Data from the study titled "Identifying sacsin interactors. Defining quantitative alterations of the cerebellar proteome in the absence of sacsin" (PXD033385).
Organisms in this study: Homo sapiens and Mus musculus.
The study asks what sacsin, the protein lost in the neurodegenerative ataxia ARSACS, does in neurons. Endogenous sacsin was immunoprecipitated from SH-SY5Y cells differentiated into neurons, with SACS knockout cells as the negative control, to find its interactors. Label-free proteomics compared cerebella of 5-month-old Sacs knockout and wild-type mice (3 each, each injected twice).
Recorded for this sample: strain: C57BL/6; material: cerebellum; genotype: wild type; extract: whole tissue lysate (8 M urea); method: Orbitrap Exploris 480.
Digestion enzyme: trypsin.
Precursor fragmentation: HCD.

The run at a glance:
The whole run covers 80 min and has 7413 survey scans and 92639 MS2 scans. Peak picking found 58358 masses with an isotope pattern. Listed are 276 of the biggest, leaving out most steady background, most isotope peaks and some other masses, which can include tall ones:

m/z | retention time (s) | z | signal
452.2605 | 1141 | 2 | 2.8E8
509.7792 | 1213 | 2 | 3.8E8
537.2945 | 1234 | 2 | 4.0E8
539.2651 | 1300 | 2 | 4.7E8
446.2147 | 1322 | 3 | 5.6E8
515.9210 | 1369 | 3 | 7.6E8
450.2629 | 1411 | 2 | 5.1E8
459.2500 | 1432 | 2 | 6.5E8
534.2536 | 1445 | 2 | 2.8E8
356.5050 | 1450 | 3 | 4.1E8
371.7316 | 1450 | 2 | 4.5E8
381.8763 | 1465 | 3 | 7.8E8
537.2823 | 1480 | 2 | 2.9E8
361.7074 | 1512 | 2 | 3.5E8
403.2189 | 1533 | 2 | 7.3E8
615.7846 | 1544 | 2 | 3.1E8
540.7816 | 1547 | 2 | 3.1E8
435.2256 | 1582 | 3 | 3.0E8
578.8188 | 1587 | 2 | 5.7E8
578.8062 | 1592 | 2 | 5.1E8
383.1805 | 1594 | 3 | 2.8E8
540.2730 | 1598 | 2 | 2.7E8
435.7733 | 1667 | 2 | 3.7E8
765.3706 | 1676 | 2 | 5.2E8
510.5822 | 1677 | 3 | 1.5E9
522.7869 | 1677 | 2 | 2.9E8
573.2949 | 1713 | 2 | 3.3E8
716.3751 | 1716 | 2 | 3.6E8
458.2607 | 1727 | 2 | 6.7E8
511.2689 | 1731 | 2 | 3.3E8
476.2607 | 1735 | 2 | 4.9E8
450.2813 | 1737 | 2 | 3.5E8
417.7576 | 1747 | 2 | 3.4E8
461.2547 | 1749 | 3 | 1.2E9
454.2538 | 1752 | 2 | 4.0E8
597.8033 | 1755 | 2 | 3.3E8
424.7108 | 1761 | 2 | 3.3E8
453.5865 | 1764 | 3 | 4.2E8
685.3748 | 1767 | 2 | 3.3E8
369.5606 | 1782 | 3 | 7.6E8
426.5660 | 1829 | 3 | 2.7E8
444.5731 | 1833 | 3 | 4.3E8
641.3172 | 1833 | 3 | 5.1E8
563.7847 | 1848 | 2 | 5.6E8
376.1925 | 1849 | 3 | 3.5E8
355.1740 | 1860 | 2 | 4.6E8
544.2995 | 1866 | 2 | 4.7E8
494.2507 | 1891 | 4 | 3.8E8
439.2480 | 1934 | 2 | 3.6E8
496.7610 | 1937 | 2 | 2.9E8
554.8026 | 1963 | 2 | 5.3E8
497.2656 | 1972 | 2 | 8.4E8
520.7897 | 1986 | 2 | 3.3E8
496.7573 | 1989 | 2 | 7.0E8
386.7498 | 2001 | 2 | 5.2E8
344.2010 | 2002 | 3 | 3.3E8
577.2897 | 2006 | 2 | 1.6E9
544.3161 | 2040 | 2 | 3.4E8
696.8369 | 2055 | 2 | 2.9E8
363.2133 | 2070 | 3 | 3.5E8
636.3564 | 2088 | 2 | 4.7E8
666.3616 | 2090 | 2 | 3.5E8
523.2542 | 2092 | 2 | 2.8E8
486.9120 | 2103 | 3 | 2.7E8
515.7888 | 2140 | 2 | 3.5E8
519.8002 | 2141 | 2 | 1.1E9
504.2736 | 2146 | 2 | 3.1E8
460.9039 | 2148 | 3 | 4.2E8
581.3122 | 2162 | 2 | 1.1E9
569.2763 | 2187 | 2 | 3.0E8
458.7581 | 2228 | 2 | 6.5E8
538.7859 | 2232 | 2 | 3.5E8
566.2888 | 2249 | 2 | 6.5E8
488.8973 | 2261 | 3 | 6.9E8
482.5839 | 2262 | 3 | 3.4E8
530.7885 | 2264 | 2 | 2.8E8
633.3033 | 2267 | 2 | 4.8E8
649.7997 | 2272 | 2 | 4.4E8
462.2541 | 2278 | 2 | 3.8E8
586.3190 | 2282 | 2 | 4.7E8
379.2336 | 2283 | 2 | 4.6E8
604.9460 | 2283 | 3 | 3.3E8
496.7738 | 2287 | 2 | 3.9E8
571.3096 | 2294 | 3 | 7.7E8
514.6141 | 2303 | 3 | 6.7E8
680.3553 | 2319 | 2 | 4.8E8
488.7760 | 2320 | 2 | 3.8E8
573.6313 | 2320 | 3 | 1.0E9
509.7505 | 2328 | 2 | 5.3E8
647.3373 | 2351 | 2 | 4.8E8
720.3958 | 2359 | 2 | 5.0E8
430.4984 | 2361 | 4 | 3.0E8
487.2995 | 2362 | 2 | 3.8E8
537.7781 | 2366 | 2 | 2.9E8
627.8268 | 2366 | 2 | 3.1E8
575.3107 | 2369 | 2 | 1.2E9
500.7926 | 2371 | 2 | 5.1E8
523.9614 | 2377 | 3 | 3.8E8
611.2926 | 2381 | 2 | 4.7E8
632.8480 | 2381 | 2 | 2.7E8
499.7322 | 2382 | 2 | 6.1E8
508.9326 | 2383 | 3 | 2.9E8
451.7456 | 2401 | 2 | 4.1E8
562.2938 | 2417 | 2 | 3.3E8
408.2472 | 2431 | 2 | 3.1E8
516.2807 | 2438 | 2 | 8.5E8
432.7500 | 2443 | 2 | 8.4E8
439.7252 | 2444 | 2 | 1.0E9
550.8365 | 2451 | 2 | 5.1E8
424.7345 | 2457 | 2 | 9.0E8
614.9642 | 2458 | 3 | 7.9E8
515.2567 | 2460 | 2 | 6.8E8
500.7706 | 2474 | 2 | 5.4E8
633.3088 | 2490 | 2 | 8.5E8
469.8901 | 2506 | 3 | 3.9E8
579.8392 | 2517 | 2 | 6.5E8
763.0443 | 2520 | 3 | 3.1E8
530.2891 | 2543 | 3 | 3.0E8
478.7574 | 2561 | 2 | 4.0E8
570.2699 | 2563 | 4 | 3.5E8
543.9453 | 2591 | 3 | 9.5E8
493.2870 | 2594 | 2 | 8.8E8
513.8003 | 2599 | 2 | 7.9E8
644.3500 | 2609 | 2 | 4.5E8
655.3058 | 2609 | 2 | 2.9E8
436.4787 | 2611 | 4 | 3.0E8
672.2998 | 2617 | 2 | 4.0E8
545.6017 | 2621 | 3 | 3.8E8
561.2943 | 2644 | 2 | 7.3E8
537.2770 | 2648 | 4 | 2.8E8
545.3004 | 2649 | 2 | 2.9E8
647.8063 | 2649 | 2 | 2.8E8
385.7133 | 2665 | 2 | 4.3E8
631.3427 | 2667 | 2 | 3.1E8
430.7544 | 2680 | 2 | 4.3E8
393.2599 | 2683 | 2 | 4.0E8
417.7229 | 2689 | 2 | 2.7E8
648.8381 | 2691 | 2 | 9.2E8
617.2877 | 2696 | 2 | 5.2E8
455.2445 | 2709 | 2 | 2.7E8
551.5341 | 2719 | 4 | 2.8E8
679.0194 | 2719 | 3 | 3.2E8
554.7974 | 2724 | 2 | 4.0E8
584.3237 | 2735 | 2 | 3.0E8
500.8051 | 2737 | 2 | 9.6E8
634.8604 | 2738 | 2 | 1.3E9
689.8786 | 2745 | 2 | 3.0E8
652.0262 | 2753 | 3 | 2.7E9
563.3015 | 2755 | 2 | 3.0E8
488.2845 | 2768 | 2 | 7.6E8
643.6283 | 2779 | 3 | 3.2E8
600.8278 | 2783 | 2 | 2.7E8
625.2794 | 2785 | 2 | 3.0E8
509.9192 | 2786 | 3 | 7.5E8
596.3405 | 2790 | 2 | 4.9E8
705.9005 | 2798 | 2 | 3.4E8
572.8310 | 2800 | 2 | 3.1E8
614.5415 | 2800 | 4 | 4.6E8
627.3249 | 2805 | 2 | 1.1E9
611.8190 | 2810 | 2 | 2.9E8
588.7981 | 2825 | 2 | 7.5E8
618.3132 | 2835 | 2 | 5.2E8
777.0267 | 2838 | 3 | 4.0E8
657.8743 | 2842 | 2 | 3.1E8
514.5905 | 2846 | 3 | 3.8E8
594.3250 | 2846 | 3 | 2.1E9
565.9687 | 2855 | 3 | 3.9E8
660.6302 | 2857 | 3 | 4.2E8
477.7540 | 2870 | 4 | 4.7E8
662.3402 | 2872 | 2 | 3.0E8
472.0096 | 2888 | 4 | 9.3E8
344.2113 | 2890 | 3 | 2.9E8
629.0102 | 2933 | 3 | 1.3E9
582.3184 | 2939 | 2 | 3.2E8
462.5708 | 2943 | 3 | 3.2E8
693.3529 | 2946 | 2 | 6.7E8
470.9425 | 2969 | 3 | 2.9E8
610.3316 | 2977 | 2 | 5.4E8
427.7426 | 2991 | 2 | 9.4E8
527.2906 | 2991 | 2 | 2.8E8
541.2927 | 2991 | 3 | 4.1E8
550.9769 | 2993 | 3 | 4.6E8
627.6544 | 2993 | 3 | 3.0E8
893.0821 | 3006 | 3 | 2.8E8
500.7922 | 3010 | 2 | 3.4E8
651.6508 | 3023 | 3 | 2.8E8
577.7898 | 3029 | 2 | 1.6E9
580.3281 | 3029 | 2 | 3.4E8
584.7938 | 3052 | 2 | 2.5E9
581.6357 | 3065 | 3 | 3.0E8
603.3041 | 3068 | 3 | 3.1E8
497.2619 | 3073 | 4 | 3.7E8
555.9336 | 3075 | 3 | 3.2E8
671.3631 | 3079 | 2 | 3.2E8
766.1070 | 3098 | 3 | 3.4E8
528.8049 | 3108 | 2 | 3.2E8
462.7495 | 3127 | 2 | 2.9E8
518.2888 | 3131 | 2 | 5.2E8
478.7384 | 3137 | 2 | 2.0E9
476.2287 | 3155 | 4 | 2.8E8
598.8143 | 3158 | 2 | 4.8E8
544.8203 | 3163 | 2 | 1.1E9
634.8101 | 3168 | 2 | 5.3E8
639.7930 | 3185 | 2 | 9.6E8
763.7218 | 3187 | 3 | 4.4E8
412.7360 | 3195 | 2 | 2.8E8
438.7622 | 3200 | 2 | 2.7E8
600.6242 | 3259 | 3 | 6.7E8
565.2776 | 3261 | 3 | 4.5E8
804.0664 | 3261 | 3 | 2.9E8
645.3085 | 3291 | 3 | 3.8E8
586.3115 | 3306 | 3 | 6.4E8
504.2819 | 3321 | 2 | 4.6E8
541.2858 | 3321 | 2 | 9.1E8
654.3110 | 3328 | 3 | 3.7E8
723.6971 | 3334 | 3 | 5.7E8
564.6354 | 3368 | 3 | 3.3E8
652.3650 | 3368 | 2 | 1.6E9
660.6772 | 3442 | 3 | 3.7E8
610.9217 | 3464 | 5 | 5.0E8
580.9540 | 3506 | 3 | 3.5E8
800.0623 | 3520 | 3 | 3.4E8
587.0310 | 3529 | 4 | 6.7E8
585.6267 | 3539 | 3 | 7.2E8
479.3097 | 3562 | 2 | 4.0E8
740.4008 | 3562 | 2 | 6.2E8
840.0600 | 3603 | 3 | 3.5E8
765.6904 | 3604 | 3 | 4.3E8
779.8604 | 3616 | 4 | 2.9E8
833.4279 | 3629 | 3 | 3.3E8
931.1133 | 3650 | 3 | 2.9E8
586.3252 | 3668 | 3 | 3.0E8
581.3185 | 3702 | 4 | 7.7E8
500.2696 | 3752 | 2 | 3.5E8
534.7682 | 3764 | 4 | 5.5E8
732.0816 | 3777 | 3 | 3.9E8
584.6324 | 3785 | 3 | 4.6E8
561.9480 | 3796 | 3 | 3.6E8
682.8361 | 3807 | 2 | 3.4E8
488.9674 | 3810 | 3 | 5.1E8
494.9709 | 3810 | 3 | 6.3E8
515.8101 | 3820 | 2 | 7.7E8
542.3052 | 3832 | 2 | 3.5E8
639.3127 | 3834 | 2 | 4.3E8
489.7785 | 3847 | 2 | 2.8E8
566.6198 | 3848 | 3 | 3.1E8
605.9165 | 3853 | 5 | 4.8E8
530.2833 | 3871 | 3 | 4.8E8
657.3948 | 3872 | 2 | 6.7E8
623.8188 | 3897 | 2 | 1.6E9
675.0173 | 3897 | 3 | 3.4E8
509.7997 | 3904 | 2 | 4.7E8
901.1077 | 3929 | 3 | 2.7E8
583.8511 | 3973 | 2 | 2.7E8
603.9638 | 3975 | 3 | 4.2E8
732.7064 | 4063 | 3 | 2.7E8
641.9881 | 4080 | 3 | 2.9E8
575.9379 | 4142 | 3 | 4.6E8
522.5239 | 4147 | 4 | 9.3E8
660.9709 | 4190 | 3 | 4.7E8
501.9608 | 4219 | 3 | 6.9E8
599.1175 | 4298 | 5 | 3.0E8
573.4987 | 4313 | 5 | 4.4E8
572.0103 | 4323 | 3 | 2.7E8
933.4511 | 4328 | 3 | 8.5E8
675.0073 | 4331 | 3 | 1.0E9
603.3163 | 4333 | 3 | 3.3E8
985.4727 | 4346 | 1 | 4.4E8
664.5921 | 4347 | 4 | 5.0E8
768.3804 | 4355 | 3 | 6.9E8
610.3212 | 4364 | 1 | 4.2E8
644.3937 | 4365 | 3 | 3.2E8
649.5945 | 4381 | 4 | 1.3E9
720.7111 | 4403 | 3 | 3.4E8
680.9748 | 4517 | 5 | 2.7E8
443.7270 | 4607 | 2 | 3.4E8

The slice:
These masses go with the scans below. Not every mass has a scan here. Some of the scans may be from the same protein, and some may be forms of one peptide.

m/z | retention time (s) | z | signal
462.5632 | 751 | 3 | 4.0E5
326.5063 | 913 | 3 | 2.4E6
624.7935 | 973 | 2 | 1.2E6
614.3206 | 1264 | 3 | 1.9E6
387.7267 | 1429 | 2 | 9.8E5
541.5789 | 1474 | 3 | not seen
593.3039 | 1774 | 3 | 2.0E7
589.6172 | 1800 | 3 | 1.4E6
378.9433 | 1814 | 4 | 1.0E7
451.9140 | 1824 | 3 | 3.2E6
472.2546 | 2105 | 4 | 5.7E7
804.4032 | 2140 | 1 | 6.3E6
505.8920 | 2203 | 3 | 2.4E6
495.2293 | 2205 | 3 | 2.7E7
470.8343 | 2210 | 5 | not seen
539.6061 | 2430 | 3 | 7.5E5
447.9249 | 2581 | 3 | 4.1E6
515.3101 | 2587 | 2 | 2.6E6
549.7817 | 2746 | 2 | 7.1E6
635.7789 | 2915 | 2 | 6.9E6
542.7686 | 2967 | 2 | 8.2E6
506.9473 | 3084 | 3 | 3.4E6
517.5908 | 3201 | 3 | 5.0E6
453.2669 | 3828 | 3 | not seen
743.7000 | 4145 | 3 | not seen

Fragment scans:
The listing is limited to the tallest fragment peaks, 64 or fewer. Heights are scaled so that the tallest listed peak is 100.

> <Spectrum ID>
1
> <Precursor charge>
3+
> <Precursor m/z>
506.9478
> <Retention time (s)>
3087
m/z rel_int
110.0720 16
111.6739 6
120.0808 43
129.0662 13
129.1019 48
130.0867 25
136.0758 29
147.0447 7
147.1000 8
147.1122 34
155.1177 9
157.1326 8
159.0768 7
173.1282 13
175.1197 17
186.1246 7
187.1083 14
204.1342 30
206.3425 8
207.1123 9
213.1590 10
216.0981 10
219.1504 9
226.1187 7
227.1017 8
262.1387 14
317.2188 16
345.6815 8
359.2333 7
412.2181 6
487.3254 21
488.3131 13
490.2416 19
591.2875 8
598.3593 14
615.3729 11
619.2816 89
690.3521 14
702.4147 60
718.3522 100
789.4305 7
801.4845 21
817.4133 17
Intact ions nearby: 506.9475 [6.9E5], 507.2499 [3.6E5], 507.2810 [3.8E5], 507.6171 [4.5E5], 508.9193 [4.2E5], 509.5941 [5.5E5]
Call: ARFDEVVSQGLLGK [near certain]
Matched peaks:
718.3522  b6
619.2816  b5
702.4147  y7
129.1019  y1-H2O
120.0808  immonium F
147.1122  y1
204.1342  y2
130.0867  y1-NH3
487.3254  y5
801.4845  y8
490.2416  b4
817.4133  b7
317.2188  y3
187.1083  y2-NH3
598.3593  y6-NH3
216.0981  int. SQ
591.2875  a5
789.4305  a7
186.1246  y2-H2O

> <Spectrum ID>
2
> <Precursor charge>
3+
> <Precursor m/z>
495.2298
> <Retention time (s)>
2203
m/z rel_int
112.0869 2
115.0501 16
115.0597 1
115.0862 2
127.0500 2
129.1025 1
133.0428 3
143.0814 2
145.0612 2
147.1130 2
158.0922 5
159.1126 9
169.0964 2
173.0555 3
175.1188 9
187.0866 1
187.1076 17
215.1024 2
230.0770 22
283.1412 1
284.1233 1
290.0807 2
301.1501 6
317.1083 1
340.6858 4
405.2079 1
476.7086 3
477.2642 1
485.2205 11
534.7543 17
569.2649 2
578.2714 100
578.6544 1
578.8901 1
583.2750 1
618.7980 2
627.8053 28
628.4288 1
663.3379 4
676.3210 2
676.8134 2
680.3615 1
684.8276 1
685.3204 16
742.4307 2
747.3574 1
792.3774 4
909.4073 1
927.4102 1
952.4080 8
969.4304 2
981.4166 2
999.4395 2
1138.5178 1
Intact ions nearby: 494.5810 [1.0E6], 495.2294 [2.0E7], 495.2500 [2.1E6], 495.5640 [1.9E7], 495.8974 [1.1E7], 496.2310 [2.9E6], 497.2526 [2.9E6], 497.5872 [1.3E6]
Call: GGDVSVC[+57.0215]EWYRR [near certain]
Matched peaks:
578.2714  y8++
627.8053  y9++
230.0770  b3
187.1076  int. VS
534.7543  y7++
115.0501  b2
685.3204  y10++
485.2205  y6++
159.1126  int. VS-CO
175.1188  y1
952.4080  y6-NH3
158.0922  y1-NH3
663.3379  y4-NH3
792.3774  y5-NH3
340.6858  y4++
476.7086  y6-NH3++
133.0428  immonium C(cam)
173.0555  int. GD
569.2649  y8-H2O++
290.0807  int. C[+57.0215]E
112.0869  immonium R-NH3
618.7980  y9-H2O++
169.0964  int. VS-H2O
969.4304  y6
215.1024  int. DV
145.0612  int. GD-CO
405.2079  y5++
680.3615  y4
1138.5178  y8-NH3

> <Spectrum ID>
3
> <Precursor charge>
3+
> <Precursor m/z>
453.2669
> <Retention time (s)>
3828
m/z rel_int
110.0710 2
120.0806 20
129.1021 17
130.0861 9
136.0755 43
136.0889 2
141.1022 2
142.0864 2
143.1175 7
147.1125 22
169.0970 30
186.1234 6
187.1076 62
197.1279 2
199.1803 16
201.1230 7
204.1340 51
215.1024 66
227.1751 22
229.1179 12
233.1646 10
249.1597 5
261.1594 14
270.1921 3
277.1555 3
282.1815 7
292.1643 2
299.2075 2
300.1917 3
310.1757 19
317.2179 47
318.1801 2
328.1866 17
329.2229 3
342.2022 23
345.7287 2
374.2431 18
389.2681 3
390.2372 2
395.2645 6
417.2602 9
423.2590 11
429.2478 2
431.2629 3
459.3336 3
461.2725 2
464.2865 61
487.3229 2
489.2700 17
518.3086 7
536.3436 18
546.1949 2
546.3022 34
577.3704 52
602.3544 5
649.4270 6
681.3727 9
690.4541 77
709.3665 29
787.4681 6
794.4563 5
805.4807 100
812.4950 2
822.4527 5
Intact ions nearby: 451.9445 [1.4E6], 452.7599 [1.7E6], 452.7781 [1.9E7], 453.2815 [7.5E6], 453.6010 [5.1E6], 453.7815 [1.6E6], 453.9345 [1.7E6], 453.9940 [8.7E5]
Call: RLFEYILLYK [near certain]
Matched peaks:
136.0755  immonium Y
546.3022  b4
709.3665  b5
147.1125  y1
120.0806  immonium F
310.1757  y2
536.3436  y4
129.1021  y1-H2O
423.2590  y3
417.2602  b3
130.0861  y1-NH3
681.3727  a5
518.3086  a4
649.4270  y5
822.4527  b6
794.4563  a6
270.1921  b2
389.2681  a3
390.2372  int. YIL
292.1643  y2-H2O
812.4950  y6
Another precursor seems to contribute: VDLLFLGK/2 at m/z 452.78, with y2 204.1340, b2 215.1024, y3 317.2179, b3 328.1866, y4 464.2865, y5 577.3704, y6 690.4541, y7 805.4807

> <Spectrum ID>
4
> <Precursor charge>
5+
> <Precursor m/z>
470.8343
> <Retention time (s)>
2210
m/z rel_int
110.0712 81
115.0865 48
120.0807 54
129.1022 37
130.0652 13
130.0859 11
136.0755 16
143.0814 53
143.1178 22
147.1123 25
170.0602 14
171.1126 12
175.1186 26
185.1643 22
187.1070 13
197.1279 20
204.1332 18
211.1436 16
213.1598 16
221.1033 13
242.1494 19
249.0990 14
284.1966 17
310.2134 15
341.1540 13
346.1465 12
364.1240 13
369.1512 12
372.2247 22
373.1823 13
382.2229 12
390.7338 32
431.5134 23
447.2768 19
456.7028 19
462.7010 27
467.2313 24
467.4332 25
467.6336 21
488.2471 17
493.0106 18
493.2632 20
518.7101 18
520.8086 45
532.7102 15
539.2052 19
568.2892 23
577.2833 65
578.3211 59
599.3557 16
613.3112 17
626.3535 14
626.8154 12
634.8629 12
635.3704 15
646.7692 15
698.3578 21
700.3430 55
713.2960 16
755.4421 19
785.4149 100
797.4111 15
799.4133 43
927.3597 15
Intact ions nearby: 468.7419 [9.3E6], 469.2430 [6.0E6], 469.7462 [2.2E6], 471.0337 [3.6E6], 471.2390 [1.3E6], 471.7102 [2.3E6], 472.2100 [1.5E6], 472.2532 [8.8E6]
Call: EHDYRDEHLDFIQAHLRR [very likely]
Matched peaks:
110.0712  immonium H
578.3211  y9++
120.0807  immonium F
520.8086  y8++
390.7338  y6++
175.1186  y1
467.4332  precursor-NH3^5
467.2313  precursor-H2O^5
467.6336  precursor-NH3^5 iso1
447.2768  y7++
136.0755  immonium Y
635.3704  y5-NH3
646.7692  b10-H2O++
532.7102  b8-H2O++
927.3597  b7-H2O
249.0990  b2-H2O
626.3535  y10-NH3++
364.1240  b3-H2O
634.8629  y10++
382.2229  y6-NH3++

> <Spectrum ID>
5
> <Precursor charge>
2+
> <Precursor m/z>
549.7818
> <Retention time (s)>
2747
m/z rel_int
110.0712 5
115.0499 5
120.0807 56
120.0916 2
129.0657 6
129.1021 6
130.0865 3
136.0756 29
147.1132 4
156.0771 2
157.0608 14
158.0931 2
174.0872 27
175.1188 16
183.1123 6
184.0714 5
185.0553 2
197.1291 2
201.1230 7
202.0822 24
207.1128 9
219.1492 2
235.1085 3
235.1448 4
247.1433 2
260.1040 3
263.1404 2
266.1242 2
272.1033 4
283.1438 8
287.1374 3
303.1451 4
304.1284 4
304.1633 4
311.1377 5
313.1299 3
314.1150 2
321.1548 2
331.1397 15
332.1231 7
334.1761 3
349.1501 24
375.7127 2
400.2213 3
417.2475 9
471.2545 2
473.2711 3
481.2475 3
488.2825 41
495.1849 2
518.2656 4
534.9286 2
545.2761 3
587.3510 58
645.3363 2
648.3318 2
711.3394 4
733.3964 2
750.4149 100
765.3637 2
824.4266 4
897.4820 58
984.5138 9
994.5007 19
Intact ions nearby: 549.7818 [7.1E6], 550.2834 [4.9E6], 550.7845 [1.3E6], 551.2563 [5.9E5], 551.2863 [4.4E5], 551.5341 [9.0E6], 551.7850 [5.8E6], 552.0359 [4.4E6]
Call: NSFYVALER [near certain]
Matched peaks:
750.4149  y6
897.4820  y7
587.3510  y5
120.0807  immonium F
488.2825  y4
136.0756  immonium Y
174.0872  a2
349.1501  b3
202.0822  b2
175.1188  y1
331.1397  b3-H2O
207.1128  int. SF-CO
417.2475  y3
984.5138  y8
283.1438  int. FY-CO
332.1231  b3-NH3
184.0714  b2-H2O
311.1377  int. FY
304.1633  y2
235.1448  int. YV-CO
235.1085  int. SF
481.2475  int. FYVA
287.1374  y2-NH3
334.1761  int. YVA
400.2213  y3-NH3
185.0553  b2-NH3
471.2545  y4-NH3
321.1548  a3
158.0931  y1-NH3
263.1404  int. YV
375.7127  y6++
495.1849  b4-NH3

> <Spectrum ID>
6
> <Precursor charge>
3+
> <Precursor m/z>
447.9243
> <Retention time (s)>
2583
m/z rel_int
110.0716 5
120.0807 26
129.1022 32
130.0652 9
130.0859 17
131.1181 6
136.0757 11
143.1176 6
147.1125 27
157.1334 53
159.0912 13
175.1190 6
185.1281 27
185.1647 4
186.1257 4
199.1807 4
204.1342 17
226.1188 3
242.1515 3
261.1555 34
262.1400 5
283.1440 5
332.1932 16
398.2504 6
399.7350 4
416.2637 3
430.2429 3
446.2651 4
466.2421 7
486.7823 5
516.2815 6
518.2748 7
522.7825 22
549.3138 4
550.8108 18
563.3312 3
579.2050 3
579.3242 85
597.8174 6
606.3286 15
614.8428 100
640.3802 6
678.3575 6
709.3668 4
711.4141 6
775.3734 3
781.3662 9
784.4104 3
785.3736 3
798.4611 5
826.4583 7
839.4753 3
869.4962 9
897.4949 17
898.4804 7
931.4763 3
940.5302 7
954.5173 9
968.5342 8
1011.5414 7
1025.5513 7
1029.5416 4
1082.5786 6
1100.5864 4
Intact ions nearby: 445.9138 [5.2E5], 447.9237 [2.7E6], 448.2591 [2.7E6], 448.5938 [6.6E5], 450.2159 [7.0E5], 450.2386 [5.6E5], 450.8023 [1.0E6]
Call: LALLREQWAGGK [near certain]
Matched peaks:
614.8428  y11++
579.3242  y10++
157.1334  a2
261.1555  y3
129.1022  y1-H2O
185.1281  b2
147.1125  y1
522.7825  y9++
130.0859  y1-NH3
204.1342  y2
332.1932  y4
606.3286  y11-NH3++
159.0912  immonium W
518.2748  y5
466.2421  y8++
186.1257  y2-H2O
931.4763  y8
775.3734  y7

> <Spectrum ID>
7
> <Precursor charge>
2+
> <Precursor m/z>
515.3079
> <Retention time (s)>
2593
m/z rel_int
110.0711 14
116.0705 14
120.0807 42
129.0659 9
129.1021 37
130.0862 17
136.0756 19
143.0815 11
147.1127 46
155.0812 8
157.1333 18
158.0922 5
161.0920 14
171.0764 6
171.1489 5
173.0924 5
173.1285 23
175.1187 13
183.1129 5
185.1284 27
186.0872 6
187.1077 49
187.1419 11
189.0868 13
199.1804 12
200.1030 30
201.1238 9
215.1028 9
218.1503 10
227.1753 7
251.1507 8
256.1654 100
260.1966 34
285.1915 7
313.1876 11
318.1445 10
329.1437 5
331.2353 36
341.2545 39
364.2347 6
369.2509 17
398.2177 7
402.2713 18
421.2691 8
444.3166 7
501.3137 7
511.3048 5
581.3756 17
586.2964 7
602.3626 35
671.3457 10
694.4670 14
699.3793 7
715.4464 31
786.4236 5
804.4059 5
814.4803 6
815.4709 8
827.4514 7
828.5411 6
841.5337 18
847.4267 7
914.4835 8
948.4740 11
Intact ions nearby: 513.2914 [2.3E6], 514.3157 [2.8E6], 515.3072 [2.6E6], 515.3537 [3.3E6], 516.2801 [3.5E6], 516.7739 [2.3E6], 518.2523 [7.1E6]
Call: STFLHILAK [near certain]
Matched peaks:
147.1127  y1
120.0807  immonium F
129.1021  y1-H2O
331.2353  y3
841.5337  y7
130.0862  y1-NH3
581.3756  y5
110.0711  immonium H
161.0920  a2
694.4670  y6
189.0868  b2
318.1445  b3-H2O
218.1503  y2
201.1238  y2-NH3
421.2691  y7++
699.3793  b6
586.2964  b5
398.2177  int. FLH
444.3166  y4
171.0764  b2-H2O
364.2347  int. LHI
511.3048  int. FLHI
Another precursor seems to contribute: GAALITAVGVR/2 at m/z 514.32, with b2 129.0659, y1 175.1187, b3 200.1030, b4 313.1876, y5 501.3137, y6 602.3626, y7 715.4464

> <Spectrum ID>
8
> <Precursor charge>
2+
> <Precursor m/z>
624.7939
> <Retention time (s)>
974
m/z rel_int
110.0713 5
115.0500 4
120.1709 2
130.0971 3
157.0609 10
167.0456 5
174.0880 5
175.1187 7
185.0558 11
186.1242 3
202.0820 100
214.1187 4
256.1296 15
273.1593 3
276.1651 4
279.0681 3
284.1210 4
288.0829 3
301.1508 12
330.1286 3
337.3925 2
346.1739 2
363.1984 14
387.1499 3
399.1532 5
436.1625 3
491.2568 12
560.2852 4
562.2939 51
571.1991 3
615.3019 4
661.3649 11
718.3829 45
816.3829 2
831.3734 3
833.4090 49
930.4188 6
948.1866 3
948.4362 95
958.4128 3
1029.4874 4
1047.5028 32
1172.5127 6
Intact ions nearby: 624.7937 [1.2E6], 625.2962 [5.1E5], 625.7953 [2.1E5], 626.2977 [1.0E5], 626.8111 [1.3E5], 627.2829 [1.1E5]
Call: unidentified

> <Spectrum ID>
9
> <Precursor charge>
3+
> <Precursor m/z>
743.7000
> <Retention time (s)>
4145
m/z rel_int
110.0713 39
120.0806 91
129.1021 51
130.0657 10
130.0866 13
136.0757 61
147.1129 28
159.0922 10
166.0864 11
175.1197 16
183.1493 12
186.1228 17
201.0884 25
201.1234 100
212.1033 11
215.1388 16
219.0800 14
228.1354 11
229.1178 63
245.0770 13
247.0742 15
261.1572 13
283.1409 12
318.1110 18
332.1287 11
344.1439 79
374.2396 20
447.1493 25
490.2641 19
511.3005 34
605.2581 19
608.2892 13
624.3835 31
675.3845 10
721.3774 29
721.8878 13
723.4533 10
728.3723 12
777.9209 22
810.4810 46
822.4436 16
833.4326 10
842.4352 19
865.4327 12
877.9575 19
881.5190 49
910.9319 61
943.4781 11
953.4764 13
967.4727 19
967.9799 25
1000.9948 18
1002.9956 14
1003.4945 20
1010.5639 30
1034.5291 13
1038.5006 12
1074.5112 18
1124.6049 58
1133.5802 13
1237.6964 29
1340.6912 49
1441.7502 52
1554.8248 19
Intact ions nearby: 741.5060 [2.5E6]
Call: VEDMAELTCLNEASVLHNLK [near certain]
Matched peaks:
201.1234  a2
344.1439  b3
229.1178  b2
1124.6049  y10
1441.7502  y13
129.1021  y1-H2O
881.5190  y8
1340.6912  y12
810.4810  y7
110.0713  immonium H
511.3005  y4
624.3835  y5
1010.5639  y9
1237.6964  y11
721.3774  y13++
147.1129  y1
201.0884  int. AE
777.9209  y14++
374.2396  y3
877.9575  y16++
842.4352  y15++
1554.8248  y14
1000.9948  y18++
318.1110  int. DMA
215.1388  int. LT
247.0742  int. DM
219.0800  int. DM-CO
130.0866  y1-NH3
245.0770  int. ED
332.1287  int. MAE
228.1354  int. LN
943.4781  y17++
833.4326  y15-H2O++
723.4533  y6

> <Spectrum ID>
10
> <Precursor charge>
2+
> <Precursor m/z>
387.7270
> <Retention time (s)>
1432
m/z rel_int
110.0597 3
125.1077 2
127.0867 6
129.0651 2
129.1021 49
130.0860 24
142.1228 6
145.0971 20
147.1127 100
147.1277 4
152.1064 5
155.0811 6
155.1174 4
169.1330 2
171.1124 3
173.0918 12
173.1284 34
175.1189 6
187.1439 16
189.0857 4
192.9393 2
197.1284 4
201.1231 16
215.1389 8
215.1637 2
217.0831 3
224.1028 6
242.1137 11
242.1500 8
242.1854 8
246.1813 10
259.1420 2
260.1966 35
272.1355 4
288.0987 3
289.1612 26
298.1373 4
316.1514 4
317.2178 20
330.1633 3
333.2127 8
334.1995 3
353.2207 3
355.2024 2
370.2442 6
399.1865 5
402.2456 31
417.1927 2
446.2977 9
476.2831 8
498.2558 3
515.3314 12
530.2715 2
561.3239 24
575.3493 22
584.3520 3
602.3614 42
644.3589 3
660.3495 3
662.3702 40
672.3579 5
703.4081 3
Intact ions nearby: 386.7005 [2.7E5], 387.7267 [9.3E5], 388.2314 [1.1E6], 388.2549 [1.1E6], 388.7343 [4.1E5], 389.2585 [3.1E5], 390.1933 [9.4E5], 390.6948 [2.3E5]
Call: ATSLLGGR [near certain]
Matched peaks:
602.3614  y6
402.2456  y4
289.1612  y3
145.0971  a2
515.3314  y5
173.0918  b2
242.1137  b3-H2O
155.0811  b2-H2O
175.1189  y1
272.1355  y3-NH3
703.4081  y7
584.3520  y6-H2O

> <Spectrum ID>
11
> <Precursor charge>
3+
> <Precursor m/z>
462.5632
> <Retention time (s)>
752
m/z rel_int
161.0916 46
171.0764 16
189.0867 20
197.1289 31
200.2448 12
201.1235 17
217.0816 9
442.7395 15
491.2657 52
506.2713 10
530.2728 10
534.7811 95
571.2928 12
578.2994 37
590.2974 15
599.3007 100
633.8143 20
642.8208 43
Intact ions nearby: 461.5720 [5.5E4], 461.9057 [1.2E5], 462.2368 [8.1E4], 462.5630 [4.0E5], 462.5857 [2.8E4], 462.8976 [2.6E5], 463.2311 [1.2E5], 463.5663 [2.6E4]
Call: TSESPARGPSGSPR [very likely]
Matched peaks:
599.3007  y12++
534.7811  y11++
491.2657  y10++
161.0916  a2
642.8208  y13++
189.0867  b2
633.8143  y13-H2O++
171.0764  b2-H2O
442.7395  y9++
590.2974  y12-H2O++
217.0816  int. SE

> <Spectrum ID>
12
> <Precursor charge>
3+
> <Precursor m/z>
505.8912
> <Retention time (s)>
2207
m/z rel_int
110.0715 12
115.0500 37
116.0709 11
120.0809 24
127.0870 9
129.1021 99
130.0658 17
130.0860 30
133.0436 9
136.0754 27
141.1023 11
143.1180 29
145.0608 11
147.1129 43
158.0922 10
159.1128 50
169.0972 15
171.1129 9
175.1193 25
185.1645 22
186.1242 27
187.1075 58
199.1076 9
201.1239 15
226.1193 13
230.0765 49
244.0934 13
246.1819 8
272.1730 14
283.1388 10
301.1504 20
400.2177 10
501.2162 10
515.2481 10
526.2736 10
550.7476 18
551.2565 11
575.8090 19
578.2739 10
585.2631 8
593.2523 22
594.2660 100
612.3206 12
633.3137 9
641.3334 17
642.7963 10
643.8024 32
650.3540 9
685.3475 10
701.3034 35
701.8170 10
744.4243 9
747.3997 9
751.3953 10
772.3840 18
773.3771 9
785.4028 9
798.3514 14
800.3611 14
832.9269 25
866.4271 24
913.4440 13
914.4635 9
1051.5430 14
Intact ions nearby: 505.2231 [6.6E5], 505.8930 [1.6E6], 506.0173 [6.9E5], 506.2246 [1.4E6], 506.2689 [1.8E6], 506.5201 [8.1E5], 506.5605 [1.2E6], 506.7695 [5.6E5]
Relative to scan 2, this peptide measures about 31.98 Da heavier. Recurring here: that scan's b2, b3 and y1. Moved by the same mass, divided by the ion's charge: that scan's y6++ to 501.2162, y7++ to 550.7476, y8++ to 594.2660, y9++ to 643.8024, y10++ to 701.3034.
Call: GGDVSVC[+57.0215]EW[+31.9898]YRR [likely]
Matched peaks:
594.2660  y8++
230.0765  b3
115.0500  b2
701.3034  y10++
643.8024  y9++
136.0754  immonium Y
175.1193  y1
550.7476  y7++
158.0922  y1-NH3
501.2162  y6++
515.2481  b6
133.0436  immonium C(cam)
585.2631  y8-H2O++

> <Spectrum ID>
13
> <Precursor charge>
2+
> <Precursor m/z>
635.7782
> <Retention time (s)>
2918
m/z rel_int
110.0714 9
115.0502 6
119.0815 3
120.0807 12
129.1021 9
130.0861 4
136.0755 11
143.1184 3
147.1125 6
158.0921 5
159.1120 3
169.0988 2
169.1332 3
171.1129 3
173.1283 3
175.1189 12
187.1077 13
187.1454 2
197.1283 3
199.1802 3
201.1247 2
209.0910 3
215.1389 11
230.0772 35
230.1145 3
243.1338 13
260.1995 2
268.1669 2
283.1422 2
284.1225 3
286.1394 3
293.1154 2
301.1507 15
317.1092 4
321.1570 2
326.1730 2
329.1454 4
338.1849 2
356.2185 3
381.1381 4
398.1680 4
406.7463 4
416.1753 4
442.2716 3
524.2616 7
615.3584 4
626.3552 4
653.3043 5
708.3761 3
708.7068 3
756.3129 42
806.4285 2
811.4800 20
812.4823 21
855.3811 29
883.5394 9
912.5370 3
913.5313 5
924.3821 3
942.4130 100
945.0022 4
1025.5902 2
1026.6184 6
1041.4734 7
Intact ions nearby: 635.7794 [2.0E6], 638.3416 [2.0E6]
Relative to scan 2, the neutral mass is about 213.13 Da lighter. The peaks in common include that scan's b2, b3 and y1. Moved by the same mass: that scan's y6 to 756.3129 (y5 here).
Call: GGDVSVCEWYR [near certain]
Matched peaks:
942.4130  y7
756.3129  y5
230.0772  b3
855.3811  y6
301.1507  a4
187.1077  int. VS
175.1189  y1
136.0755  immonium Y
524.2616  y3
1041.4734  y8
115.0502  b2
158.0921  y1-NH3
653.3043  y4
398.1680  b5-H2O
329.1454  b4
416.1753  b5
159.1120  int. VS-CO
321.1570  y2-NH3
338.1849  y2
169.0988  int. VS-H2O

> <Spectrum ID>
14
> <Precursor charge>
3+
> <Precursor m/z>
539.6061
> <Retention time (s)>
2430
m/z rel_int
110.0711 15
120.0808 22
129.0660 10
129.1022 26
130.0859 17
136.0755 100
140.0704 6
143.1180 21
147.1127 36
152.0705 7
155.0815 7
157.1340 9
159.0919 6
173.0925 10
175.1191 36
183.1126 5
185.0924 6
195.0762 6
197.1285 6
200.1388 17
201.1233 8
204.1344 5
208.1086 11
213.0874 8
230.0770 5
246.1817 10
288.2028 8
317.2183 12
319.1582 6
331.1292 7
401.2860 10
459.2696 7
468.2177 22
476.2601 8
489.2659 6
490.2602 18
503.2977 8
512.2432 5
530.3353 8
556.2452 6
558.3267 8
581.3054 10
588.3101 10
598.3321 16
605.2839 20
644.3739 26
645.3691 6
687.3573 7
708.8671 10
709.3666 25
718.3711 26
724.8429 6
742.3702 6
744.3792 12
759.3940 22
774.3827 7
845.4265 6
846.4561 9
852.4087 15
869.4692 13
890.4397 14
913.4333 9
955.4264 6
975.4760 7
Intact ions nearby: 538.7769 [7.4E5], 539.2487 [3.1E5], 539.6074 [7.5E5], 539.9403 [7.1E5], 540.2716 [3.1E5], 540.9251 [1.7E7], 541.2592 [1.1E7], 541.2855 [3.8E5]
Call: EAERLQMDNELLR [near certain]
Matched peaks:
175.1191  y1
644.3739  y5
709.3666  b6-H2O
759.3940  y6
468.2177  b4-H2O
890.4397  y7
744.3792  y12++
581.3054  b5-H2O
708.8671  y11++
173.0925  a2
401.2860  y3
288.2028  y2
530.3353  y4
955.4264  b8-H2O
742.3702  y6-NH3

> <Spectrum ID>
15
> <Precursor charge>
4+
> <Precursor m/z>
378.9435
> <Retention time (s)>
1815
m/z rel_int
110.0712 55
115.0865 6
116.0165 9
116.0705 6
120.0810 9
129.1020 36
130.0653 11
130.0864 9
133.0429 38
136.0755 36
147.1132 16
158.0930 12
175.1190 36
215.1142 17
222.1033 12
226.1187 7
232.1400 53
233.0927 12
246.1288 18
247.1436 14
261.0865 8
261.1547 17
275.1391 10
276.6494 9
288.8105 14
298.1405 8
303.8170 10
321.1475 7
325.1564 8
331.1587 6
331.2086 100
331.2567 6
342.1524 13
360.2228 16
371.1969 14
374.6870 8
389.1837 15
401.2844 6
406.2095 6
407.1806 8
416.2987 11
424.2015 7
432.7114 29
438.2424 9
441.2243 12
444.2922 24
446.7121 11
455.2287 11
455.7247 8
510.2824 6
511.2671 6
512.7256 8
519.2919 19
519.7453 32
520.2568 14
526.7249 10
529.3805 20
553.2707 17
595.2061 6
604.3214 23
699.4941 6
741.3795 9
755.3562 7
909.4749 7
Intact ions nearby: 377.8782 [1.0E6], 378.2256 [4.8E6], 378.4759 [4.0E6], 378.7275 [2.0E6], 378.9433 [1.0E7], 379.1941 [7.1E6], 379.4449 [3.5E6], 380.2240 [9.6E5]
Call: KYNPT[-18.0106]WHC[+57.0215]IVGR [likely]
Matched peaks:
331.2086  y3
110.0712  immonium H
232.1400  y2
133.0429  immonium C(cam)
136.0755  immonium Y
175.1190  y1
444.2922  y4
604.3214  y5
215.1142  y2-NH3
389.1837  b3-NH3
371.1969  y6++
158.0930  y1-NH3
446.7121  b7-NH3++
303.8170  b7+++
275.1391  b2-NH3
526.7249  b8-NH3++
741.3795  y6
374.6870  precursor-NH3++++
455.7247  y7-NH3++
407.1806  int. T[-18.0106]WH
755.3562  b6-NH3
406.2095  b3

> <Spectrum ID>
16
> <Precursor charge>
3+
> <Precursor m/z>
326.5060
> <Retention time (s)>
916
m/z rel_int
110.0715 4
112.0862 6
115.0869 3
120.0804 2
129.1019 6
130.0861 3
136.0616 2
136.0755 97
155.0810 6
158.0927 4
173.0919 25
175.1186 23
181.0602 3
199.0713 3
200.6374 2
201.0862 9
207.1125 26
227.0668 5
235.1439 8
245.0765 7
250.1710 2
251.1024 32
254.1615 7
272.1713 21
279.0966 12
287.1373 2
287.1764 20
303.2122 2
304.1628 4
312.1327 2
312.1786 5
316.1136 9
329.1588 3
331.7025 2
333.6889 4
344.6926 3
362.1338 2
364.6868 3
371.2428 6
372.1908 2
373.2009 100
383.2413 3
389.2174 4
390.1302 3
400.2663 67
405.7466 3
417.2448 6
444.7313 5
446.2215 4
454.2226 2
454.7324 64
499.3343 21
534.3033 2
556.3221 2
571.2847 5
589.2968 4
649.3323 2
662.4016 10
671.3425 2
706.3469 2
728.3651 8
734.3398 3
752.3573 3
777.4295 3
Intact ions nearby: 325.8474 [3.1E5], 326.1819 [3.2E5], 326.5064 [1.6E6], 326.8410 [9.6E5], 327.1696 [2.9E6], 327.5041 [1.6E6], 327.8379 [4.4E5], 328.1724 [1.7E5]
Call: EAETFRPK [toss-up]
Matched peaks:
400.2663  y3
173.0919  a2
201.0862  b2
112.0862  immonium R-NH3
129.1019  y1-H2O
389.2174  y6++
777.4295  y6
734.3398  b6
383.2413  y3-NH3
130.0861  y1-NH3
120.0804  immonium F
200.6374  y3++

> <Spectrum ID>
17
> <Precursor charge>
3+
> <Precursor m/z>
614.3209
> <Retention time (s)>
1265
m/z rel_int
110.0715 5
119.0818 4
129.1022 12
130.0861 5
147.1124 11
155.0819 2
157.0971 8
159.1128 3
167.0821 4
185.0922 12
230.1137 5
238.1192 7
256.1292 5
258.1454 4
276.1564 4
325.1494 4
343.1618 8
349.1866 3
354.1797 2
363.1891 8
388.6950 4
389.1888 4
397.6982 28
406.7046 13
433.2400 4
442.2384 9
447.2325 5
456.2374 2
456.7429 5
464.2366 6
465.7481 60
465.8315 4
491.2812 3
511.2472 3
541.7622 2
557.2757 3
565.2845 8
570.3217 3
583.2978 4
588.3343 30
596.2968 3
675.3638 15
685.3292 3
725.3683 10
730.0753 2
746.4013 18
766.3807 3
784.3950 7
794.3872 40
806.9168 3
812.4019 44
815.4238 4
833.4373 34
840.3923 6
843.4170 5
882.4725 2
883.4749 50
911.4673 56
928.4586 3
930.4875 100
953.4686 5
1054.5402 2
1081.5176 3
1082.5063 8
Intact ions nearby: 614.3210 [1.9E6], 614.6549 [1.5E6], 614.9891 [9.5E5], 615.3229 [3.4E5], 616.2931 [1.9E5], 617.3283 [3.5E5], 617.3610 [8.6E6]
Call: TQGRGGPASVPSASPGTSVK [near certain]
Matched peaks:
930.4875  y10
465.7481  y10++
911.4673  b10
883.4749  a10
812.4019  b9
794.3872  b9-H2O
833.4373  y9
588.3343  y6
397.6982  b9-H2O++
746.4013  y8
675.3638  y7
406.7046  b9++
129.1022  y1-H2O
185.0922  int. PS
147.1124  y1
725.3683  b8
343.1618  int. PSAS
363.1891  b8++
157.0971  int. PS-CO
238.1192  int. PAS-H2O
230.1137  b2
456.7429  y10-H2O++
130.0861  y1-NH3
447.2325  b10-H2O++
256.1292  int. PAS
167.0821  int. PS-H2O
815.4238  y9-H2O
258.1454  int. ASV
557.2757  b6
491.2812  y5
570.3217  y6-H2O
456.2374  b10++
354.1797  b8-H2O++
155.0819  int. GP

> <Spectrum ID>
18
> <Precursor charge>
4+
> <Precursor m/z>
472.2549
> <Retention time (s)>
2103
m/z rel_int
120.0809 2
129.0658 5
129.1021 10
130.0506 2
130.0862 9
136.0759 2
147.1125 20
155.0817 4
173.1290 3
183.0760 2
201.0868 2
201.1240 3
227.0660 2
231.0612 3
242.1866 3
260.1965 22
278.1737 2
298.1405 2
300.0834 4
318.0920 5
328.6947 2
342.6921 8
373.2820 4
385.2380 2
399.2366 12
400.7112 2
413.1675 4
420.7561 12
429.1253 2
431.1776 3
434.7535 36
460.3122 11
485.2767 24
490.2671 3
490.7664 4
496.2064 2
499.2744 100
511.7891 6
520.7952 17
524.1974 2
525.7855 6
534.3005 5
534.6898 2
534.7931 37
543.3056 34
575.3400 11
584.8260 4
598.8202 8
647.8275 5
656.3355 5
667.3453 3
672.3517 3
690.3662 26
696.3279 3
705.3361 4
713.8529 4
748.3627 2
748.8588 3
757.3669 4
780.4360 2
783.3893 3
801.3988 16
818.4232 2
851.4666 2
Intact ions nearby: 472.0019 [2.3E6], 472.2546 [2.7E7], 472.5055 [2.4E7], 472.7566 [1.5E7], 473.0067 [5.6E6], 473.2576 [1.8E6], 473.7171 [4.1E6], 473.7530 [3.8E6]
Call: RIERELAEAQDDSILK [near certain]
Matched peaks:
499.2744  b8++
534.7931  b9++
434.7535  b7++
690.3662  y6
260.1965  y2
147.1125  y1
801.3988  y7-NH3
399.2366  b3
460.3122  y4
575.3400  y5
129.1021  y1-H2O
130.0862  y1-NH3
598.8202  b10++
342.6921  b5++
525.7855  b9-H2O++
647.8275  b11-NH3++
318.0920  int. DDS
656.3355  b11++
490.7664  b8-NH3++
713.8529  b12++
705.3361  b12-NH3++
757.3669  b13++
373.2820  y3
300.0834  int. DDS-H2O
431.1776  int. DDSI
242.1866  y2-H2O
231.0612  int. DD
173.1290  int. SI-CO
490.2671  b8-H2O++
672.3517  y6-H2O
201.1240  int. SI
748.8588  b13-NH3++
667.3453  b5-NH3
400.7112  y7-H2O++
818.4232  y7
851.4666  b7-NH3
780.4360  b6-NH3
748.3627  b13-H2O++
183.0760  int. AE-H2O
201.0868  int. AE
278.1737  b4++

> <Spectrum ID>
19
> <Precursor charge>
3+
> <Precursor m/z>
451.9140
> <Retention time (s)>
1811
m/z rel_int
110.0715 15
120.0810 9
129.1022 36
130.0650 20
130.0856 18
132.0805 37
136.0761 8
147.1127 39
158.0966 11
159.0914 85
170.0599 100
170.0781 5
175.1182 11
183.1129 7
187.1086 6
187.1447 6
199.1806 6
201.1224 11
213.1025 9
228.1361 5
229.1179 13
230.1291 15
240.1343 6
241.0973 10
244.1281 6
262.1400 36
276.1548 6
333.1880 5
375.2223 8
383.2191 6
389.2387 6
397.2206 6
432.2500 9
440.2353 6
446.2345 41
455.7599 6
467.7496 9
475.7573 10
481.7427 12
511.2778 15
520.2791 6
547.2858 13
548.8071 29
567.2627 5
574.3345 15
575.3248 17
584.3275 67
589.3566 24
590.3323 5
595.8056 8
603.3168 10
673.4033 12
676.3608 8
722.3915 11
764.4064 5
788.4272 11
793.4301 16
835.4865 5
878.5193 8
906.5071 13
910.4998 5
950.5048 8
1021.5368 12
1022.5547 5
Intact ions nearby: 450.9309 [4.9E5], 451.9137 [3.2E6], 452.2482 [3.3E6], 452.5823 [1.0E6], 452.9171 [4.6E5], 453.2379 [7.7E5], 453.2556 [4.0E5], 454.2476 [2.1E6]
Call: WASVLREHIDK [near certain]
Matched peaks:
159.0914  immonium W
584.3275  y10++
446.2345  precursor-NH3+++
147.1127  y1
129.1022  y1-H2O
262.1400  y2
548.8071  y9++
130.0856  y1-NH3
575.3248  y10-H2O++
110.0715  immonium H
230.1291  a2
229.1179  int. ID
481.7427  b8-NH3++
201.1224  int. ID-CO
595.8056  b10-NH3++
375.2223  y3
455.7599  y7++
244.1281  y2-H2O
187.1086  int. SV
910.4998  y7

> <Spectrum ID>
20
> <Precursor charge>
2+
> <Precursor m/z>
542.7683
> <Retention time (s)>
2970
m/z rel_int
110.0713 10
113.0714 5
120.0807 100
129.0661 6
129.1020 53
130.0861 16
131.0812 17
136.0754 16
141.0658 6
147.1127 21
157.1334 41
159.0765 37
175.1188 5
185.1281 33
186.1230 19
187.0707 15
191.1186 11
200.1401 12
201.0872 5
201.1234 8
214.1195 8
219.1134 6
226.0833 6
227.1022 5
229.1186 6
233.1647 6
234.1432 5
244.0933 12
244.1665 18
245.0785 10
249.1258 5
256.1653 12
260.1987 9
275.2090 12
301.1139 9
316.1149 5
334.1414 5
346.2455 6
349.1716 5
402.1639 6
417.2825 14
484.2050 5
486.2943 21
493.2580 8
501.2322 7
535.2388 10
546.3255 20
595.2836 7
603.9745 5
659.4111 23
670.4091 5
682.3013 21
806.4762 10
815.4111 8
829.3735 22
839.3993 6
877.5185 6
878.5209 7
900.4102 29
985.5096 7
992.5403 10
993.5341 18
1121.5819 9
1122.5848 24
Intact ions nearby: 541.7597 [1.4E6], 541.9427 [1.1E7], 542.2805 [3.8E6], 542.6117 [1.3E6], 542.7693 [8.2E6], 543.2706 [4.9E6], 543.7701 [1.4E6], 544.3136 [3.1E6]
Call: ALAFFGEDSK [near certain]
Matched peaks:
120.0807  immonium F
129.1020  y1-H2O
157.1334  a2
185.1281  b2
900.4102  y8
829.3735  y7
147.1127  y1
682.3013  y6
130.0861  y1-NH3
256.1653  b3
535.2388  y5
234.1432  y2
349.1716  y3
334.1414  int. FGE

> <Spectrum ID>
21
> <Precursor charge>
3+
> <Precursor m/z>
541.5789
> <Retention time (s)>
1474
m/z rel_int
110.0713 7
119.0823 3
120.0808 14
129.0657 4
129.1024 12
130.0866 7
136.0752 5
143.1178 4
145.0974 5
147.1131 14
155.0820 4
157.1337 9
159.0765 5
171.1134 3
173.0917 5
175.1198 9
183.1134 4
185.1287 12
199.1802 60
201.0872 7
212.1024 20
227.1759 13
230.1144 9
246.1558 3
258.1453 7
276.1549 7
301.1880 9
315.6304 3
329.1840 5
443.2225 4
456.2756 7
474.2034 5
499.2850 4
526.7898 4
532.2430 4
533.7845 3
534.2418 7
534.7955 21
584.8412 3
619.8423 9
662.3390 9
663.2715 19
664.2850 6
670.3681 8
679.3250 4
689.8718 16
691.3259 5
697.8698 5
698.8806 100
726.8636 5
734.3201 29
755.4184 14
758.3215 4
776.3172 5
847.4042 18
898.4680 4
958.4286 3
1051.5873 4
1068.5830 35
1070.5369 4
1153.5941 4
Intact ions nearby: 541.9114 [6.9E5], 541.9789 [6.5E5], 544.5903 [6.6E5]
Call: IAEC[+57.0215]SSQLAEEEEK [near certain]
Matched peaks:
734.3201  y6
847.4042  y7
147.1131  y1
129.1024  y1-H2O
185.1287  b2
157.1337  a2
534.2418  y4
276.1549  y2
130.0866  y1-NH3
258.1453  y2-H2O
329.1840  int. SQL
474.2034  b4
776.3172  b7
758.3215  b7-H2O
958.4286  y8-NH3

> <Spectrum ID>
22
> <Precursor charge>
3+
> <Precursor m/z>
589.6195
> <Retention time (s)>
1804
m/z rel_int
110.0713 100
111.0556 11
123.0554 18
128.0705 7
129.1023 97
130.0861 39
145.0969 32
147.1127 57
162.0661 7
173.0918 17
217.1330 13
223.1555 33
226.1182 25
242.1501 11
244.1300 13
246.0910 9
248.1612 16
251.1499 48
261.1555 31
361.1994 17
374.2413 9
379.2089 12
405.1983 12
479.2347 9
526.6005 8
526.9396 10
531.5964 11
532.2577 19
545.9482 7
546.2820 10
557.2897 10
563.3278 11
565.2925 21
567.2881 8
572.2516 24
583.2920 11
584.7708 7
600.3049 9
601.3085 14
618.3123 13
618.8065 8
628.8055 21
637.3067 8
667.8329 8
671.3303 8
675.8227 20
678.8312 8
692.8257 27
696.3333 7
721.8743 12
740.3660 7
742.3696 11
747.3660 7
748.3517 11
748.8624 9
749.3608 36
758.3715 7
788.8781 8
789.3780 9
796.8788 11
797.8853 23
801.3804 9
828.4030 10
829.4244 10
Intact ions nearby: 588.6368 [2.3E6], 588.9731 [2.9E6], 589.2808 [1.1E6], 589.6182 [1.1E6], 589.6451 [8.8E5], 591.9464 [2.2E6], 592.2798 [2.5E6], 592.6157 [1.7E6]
Call: TAPFDSRFP[+15.9949]NQNQTK [long shot]
Matched peaks:
129.1023  y1-H2O
147.1127  y1
130.0861  y1-NH3
749.3608  y12++
145.0969  a2
797.8853  y13++
675.8227  y11++
532.2577  y13+++
173.0918  b2
248.1612  y2
618.3123  y5
242.1501  a3
789.3780  y13-NH3++
600.3049  y5-H2O
788.8781  y13-H2O++

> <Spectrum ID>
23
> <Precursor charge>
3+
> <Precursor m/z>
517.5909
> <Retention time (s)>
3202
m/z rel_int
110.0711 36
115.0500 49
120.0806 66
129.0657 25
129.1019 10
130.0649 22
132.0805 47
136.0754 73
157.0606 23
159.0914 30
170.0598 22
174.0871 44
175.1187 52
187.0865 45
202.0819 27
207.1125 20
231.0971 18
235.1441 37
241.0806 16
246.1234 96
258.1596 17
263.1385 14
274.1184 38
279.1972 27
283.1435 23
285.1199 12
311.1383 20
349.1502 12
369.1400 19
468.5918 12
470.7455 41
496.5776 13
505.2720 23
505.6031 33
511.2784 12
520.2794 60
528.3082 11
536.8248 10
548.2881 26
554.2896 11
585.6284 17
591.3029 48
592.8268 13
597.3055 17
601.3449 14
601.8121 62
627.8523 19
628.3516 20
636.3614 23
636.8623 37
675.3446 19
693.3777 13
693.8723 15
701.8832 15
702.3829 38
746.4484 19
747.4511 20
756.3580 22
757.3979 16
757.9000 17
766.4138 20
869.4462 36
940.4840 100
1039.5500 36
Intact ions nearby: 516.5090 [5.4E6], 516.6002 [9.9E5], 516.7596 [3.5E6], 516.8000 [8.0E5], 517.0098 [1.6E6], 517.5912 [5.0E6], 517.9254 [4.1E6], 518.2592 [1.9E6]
Relative to scan 5, the neutral mass is about 452.20 Da heavier. Shared peaks include scan 5's b2 and b3. Moved by the same mass, divided by the ion's charge: scan 5's y2 to 756.3580 (y6 here), y3 to 869.4462 (y7 here), y4 to 940.4840 (y8 here), y5 to 1039.5500 (y9 here), y6++ to 601.8121 (y10++ here).
Call: NSFYVALERVSHE [near certain]
Matched peaks:
940.4840  y8
136.0754  immonium Y
120.0806  immonium F
601.8121  y10++
520.2794  y9++
174.0871  a2
470.7455  y8++
869.4462  y7
1039.5500  y9
110.0711  immonium H
202.0819  b2
756.3580  y6
675.3446  y11++
349.1502  b3
511.2784  y9-H2O++
285.1199  y2

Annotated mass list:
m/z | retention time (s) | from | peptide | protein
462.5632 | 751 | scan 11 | TSESPARGPSGSPR | Dync1li2
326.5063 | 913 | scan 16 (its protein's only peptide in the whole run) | EAETFRPK (uncertain) | Cfap43, if the peptide is right (rests on one peptide)
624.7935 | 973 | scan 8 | not assigned | -
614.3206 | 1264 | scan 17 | TQGRGGPASVPSASPGTSVK | Dync1li2
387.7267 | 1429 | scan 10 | ATSLLGGR | Grid2ip
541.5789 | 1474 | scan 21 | IAEC[+57.0215]SSQLAEEEEK | Myh10
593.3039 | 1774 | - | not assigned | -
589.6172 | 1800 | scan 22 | TAPFDSRFP[+15.9949]NQNQTK (only a guess) | Cox6b1, if the peptide is right
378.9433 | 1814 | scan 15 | KYNPT[-18.0106]WHC[+57.0215]IVGR (uncertain) | Dynll2 (or a close relative), if the peptide is right
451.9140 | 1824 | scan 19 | WASVLREHIDK | Dync1li2
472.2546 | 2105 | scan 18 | RIERELAEAQDDSILK | Atp5me
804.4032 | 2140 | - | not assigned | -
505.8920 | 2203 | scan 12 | GGDVSVC[+57.0215]EW[+31.9898]YRR (uncertain) | Cox6b1, if the peptide is right
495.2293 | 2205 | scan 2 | GGDVSVC[+57.0215]EWYRR | Cox6b1
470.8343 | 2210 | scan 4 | EHDYRDEHLDFIQAHLRR | Dync1li2
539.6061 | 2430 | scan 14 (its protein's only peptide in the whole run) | EAERLQMDNELLR | Usf2 (rests on one peptide)
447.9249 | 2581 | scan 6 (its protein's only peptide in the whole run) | LALLREQWAGGK | Sra1 (rests on one peptide)
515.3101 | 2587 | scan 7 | STFLHILAK | Grid2ip
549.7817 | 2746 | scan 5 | NSFYVALER | Rabif
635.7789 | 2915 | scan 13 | GGDVSVCEWYR | Cox6b1
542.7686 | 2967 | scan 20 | ALAFFGEDSK | Grid2ip
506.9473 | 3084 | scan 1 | ARFDEVVSQGLLGK | Grid2ip
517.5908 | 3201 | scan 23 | NSFYVALERVSHE | Rabif
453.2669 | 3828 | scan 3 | RLFEYILLYK | Epdr1
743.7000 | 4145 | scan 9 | VEDMAELTCLNEASVLHNLK | Myh10 (or a close relative)

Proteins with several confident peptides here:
- Scans 1, 7, 10 and 20: 4 peptides of Delphilin (Grid2ip, Q0QWG9). These scans cover residues 193-206, 252-259, 1053-1061 and 1152-1161 of its 1203 residues.
- Scans 2 and 13: 2 peptides of Cytochrome c oxidase subunit 6B1 (Cox6b1, P56391). These scans cover residues 48-59 of its 86 residues. Scans 12 and 22 may belong here too.
- Scans 4, 11, 17 and 19: 4 peptides of Cytoplasmic dynein 1 light intermediate chain 2 (Dync1li2, Q6PDL0). These scans cover residues 152-162, 243-260 and 380-413 of its 492 residues.
- Scans 5 and 23: 2 peptides of Guanine nucleotide exchange factor MSS4 (Rabif, Q91X96). These scans cover residues 111-123 of its 123 residues.
- Scans 9 and 21: 2 peptides of Myosin-10 (Myh10, Q61879). These scans cover residues 87-106 and 1008-1021 of its 1976 residues. 1 of the peptides could also come from a close relative.